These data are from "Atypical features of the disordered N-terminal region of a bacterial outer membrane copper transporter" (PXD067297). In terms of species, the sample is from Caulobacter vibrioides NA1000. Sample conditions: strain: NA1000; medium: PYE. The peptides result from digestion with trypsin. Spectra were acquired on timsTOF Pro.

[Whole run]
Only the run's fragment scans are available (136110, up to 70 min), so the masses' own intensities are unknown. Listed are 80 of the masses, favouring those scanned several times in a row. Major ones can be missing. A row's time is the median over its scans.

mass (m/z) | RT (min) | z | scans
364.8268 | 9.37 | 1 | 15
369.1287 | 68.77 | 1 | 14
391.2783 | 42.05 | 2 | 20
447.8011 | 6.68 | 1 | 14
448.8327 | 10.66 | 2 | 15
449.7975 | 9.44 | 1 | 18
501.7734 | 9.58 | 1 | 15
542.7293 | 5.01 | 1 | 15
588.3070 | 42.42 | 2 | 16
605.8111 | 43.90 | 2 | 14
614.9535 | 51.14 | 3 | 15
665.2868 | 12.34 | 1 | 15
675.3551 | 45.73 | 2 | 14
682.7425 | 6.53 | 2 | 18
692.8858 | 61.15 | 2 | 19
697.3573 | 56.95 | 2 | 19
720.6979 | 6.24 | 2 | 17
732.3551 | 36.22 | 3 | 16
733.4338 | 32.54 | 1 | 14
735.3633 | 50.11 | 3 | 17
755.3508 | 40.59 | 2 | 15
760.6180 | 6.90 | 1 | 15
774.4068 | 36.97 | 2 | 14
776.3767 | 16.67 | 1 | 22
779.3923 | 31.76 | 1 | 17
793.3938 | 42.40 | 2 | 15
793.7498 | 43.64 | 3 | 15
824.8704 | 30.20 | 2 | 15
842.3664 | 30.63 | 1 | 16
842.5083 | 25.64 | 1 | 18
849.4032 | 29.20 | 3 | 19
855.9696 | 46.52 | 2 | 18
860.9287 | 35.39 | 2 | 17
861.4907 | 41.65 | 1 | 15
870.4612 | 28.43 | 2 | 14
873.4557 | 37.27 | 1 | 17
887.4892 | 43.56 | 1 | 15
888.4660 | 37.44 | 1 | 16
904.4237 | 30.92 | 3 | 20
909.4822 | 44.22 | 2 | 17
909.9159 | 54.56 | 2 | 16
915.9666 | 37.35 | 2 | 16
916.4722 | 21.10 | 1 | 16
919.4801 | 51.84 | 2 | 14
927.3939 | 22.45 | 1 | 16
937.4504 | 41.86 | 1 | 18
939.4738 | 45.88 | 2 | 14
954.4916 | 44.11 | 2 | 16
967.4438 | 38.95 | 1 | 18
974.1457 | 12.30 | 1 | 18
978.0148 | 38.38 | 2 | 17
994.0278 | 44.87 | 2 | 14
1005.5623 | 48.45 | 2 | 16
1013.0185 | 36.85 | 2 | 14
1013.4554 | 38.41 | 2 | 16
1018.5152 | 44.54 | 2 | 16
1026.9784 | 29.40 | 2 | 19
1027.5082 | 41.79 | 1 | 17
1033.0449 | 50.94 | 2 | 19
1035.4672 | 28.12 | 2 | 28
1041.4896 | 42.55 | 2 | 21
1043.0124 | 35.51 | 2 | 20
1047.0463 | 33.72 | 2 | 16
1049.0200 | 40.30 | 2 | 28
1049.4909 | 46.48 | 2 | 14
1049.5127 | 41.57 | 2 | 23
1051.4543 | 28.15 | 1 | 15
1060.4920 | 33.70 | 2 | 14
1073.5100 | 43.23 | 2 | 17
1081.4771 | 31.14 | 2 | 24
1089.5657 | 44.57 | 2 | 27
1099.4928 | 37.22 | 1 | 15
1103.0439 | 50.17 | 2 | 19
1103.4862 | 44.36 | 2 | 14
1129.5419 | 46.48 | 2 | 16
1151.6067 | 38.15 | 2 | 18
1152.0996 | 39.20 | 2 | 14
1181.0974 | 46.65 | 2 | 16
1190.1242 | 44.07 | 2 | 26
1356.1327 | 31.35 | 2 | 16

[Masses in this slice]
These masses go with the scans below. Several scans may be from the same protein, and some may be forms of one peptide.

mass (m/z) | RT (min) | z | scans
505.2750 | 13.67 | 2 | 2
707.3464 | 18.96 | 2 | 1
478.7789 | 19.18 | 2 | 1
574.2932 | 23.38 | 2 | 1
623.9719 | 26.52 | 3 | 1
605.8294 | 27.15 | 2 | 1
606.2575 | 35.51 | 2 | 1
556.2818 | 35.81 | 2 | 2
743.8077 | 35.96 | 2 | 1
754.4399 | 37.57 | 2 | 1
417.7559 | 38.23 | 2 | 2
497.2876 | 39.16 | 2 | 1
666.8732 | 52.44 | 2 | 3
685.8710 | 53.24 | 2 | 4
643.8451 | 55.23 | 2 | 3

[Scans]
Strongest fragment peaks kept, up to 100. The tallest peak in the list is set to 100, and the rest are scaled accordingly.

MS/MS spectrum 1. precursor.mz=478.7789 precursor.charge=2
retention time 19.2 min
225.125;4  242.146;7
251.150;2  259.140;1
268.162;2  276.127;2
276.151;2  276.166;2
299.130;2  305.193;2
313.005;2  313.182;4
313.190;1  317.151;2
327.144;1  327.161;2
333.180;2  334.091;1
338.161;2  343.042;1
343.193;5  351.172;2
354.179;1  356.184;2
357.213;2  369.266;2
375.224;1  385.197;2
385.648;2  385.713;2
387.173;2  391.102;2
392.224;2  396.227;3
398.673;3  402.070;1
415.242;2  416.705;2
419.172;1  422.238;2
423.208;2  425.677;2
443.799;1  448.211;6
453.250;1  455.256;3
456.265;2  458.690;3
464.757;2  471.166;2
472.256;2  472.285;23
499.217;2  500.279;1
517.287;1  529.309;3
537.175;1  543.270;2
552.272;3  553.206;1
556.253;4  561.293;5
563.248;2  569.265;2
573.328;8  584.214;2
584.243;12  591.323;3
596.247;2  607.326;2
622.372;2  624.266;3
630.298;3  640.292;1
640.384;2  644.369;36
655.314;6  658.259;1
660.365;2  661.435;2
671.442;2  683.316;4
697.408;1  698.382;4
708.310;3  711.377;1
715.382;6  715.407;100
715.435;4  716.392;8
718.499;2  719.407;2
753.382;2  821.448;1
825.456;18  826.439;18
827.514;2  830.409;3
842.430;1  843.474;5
Annotated peaks: 276.17 is y2; 472.29 is y4; 573.33 is y5; 644.37 is y6; 715.41 is y7; 843.47 is y8; 422.24 is y8 2+; 242.15 is b2; 313.19 is b3; 259.14 is y2-NH3; 455.26 is y4-NH3; 697.41 is y7-H2O; 698.38 is y7-NH3; 825.46 is y8-H2O; 826.44 is y8-NH3; 225.13 is b2-NH3
Best candidate: LQAATPVTR
Posterior probability: 0.99

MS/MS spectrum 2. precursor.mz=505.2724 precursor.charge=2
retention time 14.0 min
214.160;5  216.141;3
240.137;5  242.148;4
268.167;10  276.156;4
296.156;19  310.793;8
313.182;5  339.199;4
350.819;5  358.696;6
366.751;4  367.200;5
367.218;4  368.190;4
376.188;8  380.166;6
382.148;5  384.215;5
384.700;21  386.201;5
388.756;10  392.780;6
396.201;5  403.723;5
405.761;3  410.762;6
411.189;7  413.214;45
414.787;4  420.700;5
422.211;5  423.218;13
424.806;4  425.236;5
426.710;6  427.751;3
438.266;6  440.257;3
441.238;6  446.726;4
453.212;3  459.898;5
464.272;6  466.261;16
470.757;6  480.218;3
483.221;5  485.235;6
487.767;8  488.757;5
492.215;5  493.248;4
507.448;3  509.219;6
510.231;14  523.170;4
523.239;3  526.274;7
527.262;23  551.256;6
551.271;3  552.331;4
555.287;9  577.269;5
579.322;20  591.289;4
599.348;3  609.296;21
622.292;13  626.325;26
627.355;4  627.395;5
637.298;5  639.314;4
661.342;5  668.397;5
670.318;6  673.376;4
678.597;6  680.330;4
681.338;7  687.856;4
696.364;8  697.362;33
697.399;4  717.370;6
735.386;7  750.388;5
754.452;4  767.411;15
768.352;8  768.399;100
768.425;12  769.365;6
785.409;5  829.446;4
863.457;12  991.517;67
Annotated peaks: 276.16 is y2; 413.21 is y3; 527.26 is y4; 626.33 is y5; 697.36 is y6; 768.40 is y7; 384.70 is y7 2+; 441.24 is y8 2+; 242.15 is b2; 313.18 is b3; 510.23 is y4-NH3; 609.30 is y5-NH3; 680.33 is y6-NH3; 376.19 is y7-NH3 2+; 296.16 is b3-NH3; 367.20 is b4-NH3; 466.26 is b5-NH3; 579.32 is b6-H2O; 717.37 is b7-NH3; 358.70 is b7-H2O 2+; 423.22 is b8-H2O 2+; 422.21 is AVNH internal; 480.22 is VNHQ[Deamidated] internal
Best candidate: QLAAVNHQ[Deamidated]K
Posterior probability: 0.95

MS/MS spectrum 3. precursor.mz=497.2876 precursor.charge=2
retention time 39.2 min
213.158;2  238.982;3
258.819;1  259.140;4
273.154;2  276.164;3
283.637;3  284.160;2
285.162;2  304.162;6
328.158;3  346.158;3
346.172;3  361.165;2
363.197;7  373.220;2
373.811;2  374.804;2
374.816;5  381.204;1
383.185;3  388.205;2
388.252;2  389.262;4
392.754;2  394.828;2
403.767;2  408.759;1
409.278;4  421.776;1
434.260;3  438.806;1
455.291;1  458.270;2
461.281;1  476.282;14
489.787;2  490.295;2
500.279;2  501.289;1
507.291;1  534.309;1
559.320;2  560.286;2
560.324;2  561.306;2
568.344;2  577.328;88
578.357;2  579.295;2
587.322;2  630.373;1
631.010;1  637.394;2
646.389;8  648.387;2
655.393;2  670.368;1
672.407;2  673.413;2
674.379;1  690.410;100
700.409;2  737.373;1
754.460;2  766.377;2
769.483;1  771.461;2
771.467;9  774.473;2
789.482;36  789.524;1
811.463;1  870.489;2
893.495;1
Annotated peaks: 276.16 is y2; 363.20 is y3; 476.28 is y4; 577.33 is y5; 690.41 is y6; 789.48 is y7; 304.16 is b3; 259.14 is y2-NH3; 346.17 is y3-NH3; 458.27 is y4-H2O; 559.32 is y5-H2O; 672.41 is y6-H2O; 771.47 is y7-H2O; 500.28 is b5-H2O; 700.41 is b7-H2O; 213.16 is VL internal
Best candidate: GFVLTLSTR
Posterior probability: 0.99

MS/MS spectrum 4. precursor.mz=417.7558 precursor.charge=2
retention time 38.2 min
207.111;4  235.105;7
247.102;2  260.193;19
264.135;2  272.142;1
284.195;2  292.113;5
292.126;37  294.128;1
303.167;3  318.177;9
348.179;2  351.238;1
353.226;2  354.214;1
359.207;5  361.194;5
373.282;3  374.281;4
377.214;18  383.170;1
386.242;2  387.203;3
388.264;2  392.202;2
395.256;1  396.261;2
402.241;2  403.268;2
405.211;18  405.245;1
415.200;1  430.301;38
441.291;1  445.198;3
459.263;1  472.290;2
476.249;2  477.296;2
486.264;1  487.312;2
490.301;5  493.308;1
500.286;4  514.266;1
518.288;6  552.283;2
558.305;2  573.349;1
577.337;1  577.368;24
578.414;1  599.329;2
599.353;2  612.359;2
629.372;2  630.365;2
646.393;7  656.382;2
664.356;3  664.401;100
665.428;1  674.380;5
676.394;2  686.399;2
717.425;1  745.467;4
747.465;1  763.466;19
Annotated peaks: 260.19 is y2; 373.28 is y3; 430.30 is y4; 577.37 is y5; 664.40 is y6; 763.47 is y7; 405.21 is b4; 646.39 is y6-H2O; 387.20 is b4-H2O; 377.21 is a4; 207.11 is SF-CO internal; 235.11 is SF internal; 284.20 is GLL internal; 292.13 is SFG internal; 318.18 is FGL internal
Best candidate: AVSFGLLK
Posterior probability: 0.99

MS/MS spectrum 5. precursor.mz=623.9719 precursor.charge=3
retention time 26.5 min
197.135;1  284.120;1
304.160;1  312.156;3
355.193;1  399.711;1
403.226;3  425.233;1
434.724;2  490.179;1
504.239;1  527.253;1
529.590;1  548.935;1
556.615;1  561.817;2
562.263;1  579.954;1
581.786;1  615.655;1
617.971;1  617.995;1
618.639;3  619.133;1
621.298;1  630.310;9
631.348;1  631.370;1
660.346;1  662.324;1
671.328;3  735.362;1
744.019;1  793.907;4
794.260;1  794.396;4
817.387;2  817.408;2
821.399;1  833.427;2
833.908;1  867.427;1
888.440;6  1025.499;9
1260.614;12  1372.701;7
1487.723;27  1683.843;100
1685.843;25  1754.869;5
Annotated peaks: 304.16 is y2; 403.23 is y3; 631.35 is y5; 817.41 is y7; 888.44 is y8; 1025.50 is y9; 581.79 is y10 2+; 630.31 is y11 2+; 1372.70 is y12; 1487.72 is y13; 793.91 is y14 2+; 1683.84 is y15; 1754.87 is y16; 284.12 is b3; 527.25 is b10 2+; 504.24 is y9-H2O 2+; 621.30 is y11-H2O 2+; 735.36 is y13-H2O 2+; 833.43 is y15-H2O 2+; 833.91 is y15-NH3 2+; 617.97 is precursor-H2O 3+; 312.16 is PVD internal
Best candidate: DAPVDLPHHAGELDVER
Posterior probability: 0.99

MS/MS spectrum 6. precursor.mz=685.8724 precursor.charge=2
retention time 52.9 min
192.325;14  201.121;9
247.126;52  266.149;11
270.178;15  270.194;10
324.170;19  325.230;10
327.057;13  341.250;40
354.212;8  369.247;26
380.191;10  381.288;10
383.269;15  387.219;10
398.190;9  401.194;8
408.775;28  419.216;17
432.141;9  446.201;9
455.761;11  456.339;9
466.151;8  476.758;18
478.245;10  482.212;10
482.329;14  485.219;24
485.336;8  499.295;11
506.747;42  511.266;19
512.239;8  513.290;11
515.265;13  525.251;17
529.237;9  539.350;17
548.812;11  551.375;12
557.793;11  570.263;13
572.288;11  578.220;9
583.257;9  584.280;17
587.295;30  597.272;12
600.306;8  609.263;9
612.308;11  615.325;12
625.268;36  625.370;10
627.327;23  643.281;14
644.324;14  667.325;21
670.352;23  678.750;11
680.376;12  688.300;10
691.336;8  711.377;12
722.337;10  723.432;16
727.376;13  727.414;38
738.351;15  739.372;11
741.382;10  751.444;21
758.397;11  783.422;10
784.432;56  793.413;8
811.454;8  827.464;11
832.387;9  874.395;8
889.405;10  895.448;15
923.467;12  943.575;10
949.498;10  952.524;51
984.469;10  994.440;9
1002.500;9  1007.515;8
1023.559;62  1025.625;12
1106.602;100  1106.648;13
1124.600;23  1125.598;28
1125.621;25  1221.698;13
Annotated peaks: 247.13 is y2; 419.22 is y4; 587.30 is y6; 644.32 is y7; 832.39 is y9; 889.41 is y10; 1002.50 is y11; 270.18 is b3; 369.25 is b4; 482.33 is b5; 539.35 is b6; 727.41 is b8; 784.43 is b9; 952.52 is b11; 1023.56 is b12; 1124.60 is b13; 401.19 is y4-H2O; 984.47 is y11-H2O; 1106.60 is b13-H2O; 341.25 is a4; 1125.60 is b13 isotope
Best candidate: VLGVLGGMGPAATLD
Posterior probability: 0.99

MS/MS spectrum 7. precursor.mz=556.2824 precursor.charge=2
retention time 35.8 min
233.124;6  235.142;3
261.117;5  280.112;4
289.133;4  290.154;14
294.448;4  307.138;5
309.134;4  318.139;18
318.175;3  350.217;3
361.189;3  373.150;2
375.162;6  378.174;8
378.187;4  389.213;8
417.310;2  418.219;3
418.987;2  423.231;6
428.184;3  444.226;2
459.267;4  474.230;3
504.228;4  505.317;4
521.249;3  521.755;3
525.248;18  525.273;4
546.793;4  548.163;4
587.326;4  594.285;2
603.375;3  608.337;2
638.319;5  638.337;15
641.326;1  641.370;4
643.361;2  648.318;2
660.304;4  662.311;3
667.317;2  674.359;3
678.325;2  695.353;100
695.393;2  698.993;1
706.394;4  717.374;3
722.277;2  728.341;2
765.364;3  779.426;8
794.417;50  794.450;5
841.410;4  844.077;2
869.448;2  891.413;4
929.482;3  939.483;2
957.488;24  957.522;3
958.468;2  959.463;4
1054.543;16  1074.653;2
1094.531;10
Annotated peaks: 307.14 is y2; 378.19 is y3; 525.25 is y4; 638.34 is y5; 695.35 is y6; 794.42 is y7; 957.49 is y8; 1054.54 is y9; 318.14 is b3; 474.23 is b5; 587.33 is b6; 289.13 is y2-H2O; 678.33 is y6-NH3; 290.15 is a3
Best candidate: GPYVGLFAC[Carbamidomethyl]K
Posterior probability: 0.99

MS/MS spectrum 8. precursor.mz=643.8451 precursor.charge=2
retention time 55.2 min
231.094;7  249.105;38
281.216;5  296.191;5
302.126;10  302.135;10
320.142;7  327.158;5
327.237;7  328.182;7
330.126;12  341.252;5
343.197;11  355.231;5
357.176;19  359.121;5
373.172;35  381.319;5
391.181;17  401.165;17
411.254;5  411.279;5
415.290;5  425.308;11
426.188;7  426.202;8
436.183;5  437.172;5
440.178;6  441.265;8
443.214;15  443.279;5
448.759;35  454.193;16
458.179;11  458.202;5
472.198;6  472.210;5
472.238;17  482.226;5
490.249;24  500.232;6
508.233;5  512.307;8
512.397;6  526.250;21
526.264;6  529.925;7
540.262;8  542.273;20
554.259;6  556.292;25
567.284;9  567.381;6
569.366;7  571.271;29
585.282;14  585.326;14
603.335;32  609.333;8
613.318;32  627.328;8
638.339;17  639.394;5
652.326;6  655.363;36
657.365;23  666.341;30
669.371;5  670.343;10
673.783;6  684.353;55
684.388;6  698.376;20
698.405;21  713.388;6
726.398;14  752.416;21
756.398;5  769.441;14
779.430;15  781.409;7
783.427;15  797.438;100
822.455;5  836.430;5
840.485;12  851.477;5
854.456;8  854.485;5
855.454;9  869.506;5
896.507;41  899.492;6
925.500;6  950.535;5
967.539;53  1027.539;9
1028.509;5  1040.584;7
Annotated peaks: 249.11 is y2; 320.14 is y3; 391.18 is y4; 490.25 is y5; 603.34 is y6; 357.18 is b4; 472.20 is b5; 571.27 is b6; 684.35 is b7; 797.44 is b8; 896.51 is b9; 967.54 is b10; 231.09 is y2-H2O; 302.14 is y3-H2O; 373.17 is y4-H2O; 472.24 is y5-H2O; 585.33 is y6-H2O; 698.41 is y7-H2O; 1027.54 is y10-H2O; 454.19 is b5-H2O; 666.34 is b7-H2O; 779.43 is b8-H2O; 769.44 is a8; 330.13 is DDV internal; 343.20 is VAAT internal; 355.23 is LVAA internal; 401.17 is GLDD internal; 425.31 is VLLV internal; 443.21 is LDDV internal
Best candidate: AGLDDVLLVAATE
Posterior probability: 0.99

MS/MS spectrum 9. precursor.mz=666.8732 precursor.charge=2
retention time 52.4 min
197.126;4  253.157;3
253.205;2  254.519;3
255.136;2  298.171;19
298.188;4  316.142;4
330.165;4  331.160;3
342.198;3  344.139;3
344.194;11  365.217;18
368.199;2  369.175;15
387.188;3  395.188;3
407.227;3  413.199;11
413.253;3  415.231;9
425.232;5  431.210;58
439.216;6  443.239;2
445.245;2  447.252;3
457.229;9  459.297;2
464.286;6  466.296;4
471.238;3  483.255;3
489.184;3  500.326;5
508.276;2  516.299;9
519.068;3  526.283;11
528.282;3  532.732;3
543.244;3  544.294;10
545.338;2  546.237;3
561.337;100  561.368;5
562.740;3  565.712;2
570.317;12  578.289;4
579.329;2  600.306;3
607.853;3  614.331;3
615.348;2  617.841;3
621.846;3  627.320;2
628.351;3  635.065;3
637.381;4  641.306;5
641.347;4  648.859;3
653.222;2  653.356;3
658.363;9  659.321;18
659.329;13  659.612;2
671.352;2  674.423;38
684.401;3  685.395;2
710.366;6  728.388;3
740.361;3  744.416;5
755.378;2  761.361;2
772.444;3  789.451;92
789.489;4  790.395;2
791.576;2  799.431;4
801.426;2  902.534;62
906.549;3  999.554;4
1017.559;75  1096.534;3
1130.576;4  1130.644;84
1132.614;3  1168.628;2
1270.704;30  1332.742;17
Annotated peaks: 365.22 is y3; 464.29 is y4; 561.34 is y5; 674.42 is y6; 789.45 is y7; 902.53 is y8; 1017.56 is y9; 1130.64 is y10; 431.21 is b4; 544.29 is b5; 659.32 is b6; 999.55 is y9-H2O; 298.17 is b3-H2O; 413.20 is b4-H2O; 526.28 is b5-H2O; 641.31 is b6-H2O; 1168.63 is b11-H2O; 516.30 is a5; 658.36 is precursor-NH3 2+; 1332.74 is precursor; 197.13 is PV internal; 330.17 is TLD internal; 344.19 is PVF internal; 415.23 is PVFA internal; 457.23 is LDID internal
Best candidate: TTLDIDIPVFAK
Posterior probability: 0.99

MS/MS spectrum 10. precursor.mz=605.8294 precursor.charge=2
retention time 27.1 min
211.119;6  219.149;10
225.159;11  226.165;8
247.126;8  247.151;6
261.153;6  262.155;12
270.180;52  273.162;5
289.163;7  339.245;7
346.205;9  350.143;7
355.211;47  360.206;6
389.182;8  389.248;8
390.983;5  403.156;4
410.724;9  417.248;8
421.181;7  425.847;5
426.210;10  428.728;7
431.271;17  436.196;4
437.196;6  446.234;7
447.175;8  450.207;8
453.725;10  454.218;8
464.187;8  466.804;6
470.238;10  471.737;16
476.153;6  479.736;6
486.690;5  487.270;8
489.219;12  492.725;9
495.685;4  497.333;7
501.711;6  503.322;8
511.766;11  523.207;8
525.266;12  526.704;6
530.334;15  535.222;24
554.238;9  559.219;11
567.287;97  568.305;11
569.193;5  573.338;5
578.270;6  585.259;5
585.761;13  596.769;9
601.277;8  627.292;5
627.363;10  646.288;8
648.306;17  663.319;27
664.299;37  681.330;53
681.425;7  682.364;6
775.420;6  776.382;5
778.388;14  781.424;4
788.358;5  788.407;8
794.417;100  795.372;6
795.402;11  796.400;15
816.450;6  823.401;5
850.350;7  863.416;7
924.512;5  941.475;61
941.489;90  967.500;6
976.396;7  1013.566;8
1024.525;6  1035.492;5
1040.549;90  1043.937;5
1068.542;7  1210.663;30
Annotated peaks: 355.21 is y3; 470.24 is y4; 567.29 is y5; 681.33 is y6; 794.42 is y7; 941.49 is y8; 1040.55 is y9; 270.18 is b3; 417.25 is b4; 530.33 is b5; 663.32 is y6-H2O; 664.30 is y6-NH3; 511.77 is y9-H2O 2+; 1210.66 is precursor; 350.14 is PDH internal; 421.18 is PDHA internal; 464.19 is NPDH internal
Best candidate: AVVFLNPDHAK
Posterior probability: 0.99

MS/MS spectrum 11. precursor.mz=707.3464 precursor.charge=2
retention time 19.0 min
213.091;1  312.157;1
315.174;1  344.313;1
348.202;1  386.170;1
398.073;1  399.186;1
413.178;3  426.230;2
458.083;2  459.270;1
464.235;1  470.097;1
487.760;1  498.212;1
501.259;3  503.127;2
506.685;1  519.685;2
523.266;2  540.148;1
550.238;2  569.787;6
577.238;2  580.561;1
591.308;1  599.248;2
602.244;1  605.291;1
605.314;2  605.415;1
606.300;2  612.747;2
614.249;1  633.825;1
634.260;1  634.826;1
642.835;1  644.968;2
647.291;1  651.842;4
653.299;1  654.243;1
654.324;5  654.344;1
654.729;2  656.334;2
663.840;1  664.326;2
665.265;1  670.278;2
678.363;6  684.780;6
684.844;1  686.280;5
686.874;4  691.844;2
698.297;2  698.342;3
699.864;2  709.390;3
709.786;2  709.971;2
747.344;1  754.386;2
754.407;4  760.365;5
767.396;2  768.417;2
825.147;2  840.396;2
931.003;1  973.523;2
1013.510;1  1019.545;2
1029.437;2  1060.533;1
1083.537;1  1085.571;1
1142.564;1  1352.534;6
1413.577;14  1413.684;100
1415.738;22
Annotated peaks: 413.18 is y4; 550.24 is y5; 647.29 is y6; 760.37 is y7; 1142.56 is y11; 654.32 is b6; 767.40 is b7; 501.26 is b9 2+; 569.79 is b10 2+; 605.31 is b11 2+; 633.83 is b12 2+; 315.17 is a3; 698.34 is precursor-H2O 2+; 1413.68 is precursor
Best candidate: RDAPVDLPHHAGE
Posterior probability: 0.85
Other possibilities: something else 0.15

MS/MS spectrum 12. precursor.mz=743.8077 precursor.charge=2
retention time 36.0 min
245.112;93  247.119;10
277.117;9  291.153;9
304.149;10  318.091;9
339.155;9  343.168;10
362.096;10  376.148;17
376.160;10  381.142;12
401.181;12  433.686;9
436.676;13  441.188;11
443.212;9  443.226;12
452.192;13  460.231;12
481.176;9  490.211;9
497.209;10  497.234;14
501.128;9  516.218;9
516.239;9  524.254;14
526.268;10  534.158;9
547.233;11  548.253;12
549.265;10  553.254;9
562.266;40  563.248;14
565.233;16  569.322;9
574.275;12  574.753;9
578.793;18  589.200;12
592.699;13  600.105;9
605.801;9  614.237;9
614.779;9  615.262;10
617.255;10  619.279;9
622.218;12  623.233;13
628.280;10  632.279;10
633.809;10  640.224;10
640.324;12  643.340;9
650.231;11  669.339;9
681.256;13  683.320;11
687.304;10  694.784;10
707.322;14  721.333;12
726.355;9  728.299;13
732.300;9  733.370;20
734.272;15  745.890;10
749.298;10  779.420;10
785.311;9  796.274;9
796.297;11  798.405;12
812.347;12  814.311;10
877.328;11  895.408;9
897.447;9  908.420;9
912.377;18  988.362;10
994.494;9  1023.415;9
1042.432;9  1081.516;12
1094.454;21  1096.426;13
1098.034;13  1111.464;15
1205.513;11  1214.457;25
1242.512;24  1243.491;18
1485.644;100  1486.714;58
Annotated peaks: 245.11 is y2; 376.15 is y3; 497.21 is b4; 912.38 is b8; 1111.46 is b11; 1242.51 is b12; 681.26 is b6-H2O; 796.27 is b7-NH3; 1023.42 is b10-NH3; 1094.45 is b11-NH3
Best candidate: YDFASDNVAGAMPE
Posterior probability: 0.65
Other possibilities: something else 0.35

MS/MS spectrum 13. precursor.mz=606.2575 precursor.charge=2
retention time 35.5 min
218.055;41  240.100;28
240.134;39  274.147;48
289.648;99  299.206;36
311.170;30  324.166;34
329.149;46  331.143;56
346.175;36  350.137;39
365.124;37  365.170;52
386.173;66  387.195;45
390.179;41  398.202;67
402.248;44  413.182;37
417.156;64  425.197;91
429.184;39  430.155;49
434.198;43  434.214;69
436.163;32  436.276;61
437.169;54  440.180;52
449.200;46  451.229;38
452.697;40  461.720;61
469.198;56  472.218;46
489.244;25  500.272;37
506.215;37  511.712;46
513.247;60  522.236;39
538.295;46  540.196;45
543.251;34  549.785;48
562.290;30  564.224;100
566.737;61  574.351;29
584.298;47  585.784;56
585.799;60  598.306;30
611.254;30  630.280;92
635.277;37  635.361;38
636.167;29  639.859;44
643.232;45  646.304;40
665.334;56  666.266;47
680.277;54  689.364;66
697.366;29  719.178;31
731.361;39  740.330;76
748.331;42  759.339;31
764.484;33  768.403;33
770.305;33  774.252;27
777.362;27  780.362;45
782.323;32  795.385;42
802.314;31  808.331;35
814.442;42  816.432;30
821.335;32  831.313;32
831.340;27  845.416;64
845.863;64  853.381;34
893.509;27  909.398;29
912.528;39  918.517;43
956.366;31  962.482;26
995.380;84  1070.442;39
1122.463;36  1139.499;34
Annotated peaks: 329.15 is b4; 386.17 is b5; 630.28 is b7; 777.36 is b8; 1122.46 is b12; 759.34 is b8-H2O
Best candidate: AAGEGPFFC[Carbamidomethyl]GAGA
Posterior probability: 0.50
Other possibilities: something else 0.50

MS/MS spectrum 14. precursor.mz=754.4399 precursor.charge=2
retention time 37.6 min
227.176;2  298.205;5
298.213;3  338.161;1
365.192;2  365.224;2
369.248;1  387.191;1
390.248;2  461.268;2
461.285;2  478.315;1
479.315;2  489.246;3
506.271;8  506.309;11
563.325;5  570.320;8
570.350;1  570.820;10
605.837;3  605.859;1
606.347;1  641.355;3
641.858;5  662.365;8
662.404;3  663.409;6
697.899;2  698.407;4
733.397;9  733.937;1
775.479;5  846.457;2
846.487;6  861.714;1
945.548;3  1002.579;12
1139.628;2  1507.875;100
Annotated peaks: 506.27 is y4; 662.37 is y6; 733.40 is y7; 846.49 is y8; 945.55 is y9; 1002.58 is y10; 1139.63 is y11; 570.32 is y11 2+; 605.84 is y12 2+; 641.36 is y13 2+; 697.90 is y14 2+; 227.18 is b2; 298.21 is b3; 369.25 is b4; 506.31 is b5; 563.33 is b6; 662.40 is b7; 775.48 is b8; 489.25 is y4-NH3; 478.32 is a5; 1507.88 is precursor; 365.19 is AHGV internal; 570.82 is y11 2+ isotope
Best candidate: ILAAHGVIAGVPFSR
Posterior probability: 0.99

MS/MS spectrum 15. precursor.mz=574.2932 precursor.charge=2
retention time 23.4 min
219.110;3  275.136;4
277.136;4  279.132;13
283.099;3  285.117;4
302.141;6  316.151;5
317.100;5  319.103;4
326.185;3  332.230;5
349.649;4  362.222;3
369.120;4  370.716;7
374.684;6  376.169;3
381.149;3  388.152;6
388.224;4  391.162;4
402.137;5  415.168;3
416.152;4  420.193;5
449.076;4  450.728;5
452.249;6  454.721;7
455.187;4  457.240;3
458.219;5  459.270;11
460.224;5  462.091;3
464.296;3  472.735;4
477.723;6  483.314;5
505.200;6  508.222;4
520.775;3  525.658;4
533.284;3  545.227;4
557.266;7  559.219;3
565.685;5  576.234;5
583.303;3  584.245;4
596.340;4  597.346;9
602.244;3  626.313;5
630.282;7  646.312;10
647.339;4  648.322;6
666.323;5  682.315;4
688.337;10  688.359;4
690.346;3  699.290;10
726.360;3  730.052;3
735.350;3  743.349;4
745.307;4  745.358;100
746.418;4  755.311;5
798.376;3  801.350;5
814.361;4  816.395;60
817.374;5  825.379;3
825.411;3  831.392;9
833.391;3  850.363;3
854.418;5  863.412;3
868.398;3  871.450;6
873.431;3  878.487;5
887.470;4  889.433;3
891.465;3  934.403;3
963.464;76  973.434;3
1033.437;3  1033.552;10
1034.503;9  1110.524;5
Annotated peaks: 459.27 is y5; 688.34 is y7; 745.36 is y8; 816.40 is y9; 963.46 is y10; 1034.50 is y11; 831.39 is b9; 219.11 is AF internal; 391.16 is FAGD internal
Best candidate: IAFAGDNAAAAR
Posterior probability: 0.99

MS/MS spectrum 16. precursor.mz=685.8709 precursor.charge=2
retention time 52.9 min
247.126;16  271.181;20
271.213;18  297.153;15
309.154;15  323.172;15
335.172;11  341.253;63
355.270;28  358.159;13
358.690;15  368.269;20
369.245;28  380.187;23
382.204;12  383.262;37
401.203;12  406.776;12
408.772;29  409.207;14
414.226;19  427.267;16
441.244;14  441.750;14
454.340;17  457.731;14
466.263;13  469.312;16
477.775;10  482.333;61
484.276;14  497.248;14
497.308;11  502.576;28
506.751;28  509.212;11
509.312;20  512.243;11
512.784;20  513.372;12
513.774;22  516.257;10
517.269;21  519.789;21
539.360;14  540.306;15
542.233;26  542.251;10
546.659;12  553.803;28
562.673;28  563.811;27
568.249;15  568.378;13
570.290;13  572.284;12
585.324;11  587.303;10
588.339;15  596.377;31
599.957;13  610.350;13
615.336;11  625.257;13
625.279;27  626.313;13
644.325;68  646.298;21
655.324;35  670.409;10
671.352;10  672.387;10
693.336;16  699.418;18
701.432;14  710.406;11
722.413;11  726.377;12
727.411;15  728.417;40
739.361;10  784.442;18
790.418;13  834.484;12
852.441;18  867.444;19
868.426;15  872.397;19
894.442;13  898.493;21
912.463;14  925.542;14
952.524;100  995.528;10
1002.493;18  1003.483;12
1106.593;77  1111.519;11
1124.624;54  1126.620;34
Same precursor as scan 6 and at about the same time. Shared peaks include scan 6's b8, b9, b11, b13, y2, y6, y7 and y11.
Annotated peaks: 247.13 is y2; 587.30 is y6; 644.33 is y7; 1002.49 is y11; 369.25 is b4; 482.33 is b5; 539.36 is b6; 596.38 is b7; 727.41 is b8; 784.44 is b9; 952.52 is b11; 1124.62 is b13; 401.20 is y4-H2O; 626.31 is y7-H2O; 1106.59 is b13-H2O; 341.25 is a4; 454.34 is a5; 568.38 is a7; 699.42 is a8; 297.15 is GPAA internal; 383.26 is LGVL internal
Best candidate: VLGVLGGMGPAATLD
Posterior probability: 0.99

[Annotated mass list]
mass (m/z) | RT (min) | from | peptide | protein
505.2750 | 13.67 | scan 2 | QLAAVNHQ[Deamidated]K | gcvPA
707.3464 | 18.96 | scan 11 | RDAPVDLPHHAGE | gcvPA
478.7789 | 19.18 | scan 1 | LQAATPVTR | Aspartate racemase (A0A0H3C877)
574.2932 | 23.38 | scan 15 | IAFAGDNAAAAR | Lumazine-bd-2 family protein (A0A0H3CBB5)
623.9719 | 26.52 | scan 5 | DAPVDLPHHAGELDVER | gcvPA
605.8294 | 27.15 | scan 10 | AVVFLNPDHAK | Low-specificity L-threonine aldolase (A0A0H3CBP0)
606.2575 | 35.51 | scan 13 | AAGEGPFFC[Carbamidomethyl]GAGA (uncertain) | gcvPA, if the peptide is right
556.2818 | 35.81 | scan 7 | GPYVGLFAC[Carbamidomethyl]K | gcvPA
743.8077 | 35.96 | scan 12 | YDFASDNVAGAMPE (uncertain) | Low-specificity L-threonine aldolase (A0A0H3CBP0), if the peptide is right
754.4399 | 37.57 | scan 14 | ILAAHGVIAGVPFSR | gcvPA
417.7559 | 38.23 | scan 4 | AVSFGLLK | gcvPA
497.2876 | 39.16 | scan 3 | GFVLTLSTR | gcvPA
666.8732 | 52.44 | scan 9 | TTLDIDIPVFAK | gcvPA
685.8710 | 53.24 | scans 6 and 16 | VLGVLGGMGPAATLD | Aspartate racemase (A0A0H3C877)
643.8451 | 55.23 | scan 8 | AGLDDVLLVAATE | gcvPA

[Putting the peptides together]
- Scans 1, 6 and 16: 2 peptides of Aspartate racemase (CCNA_02113, A0A0H3C877). These scans cover residues 4-18 and 23-31 of its 222 residues.
- Scans 2, 3, 4, 5, 7, 8, 9, 11 and 14: 9 peptides of Probable glycine dehydrogenase (decarboxylating) subunit 1 (gcvPA, B8H4V4). These scans cover residues 36-53, 240-247, 272-281, 304-312, 350-358, 397-411 and 416-440 of its 448 residues. Scan 13 may belong here too.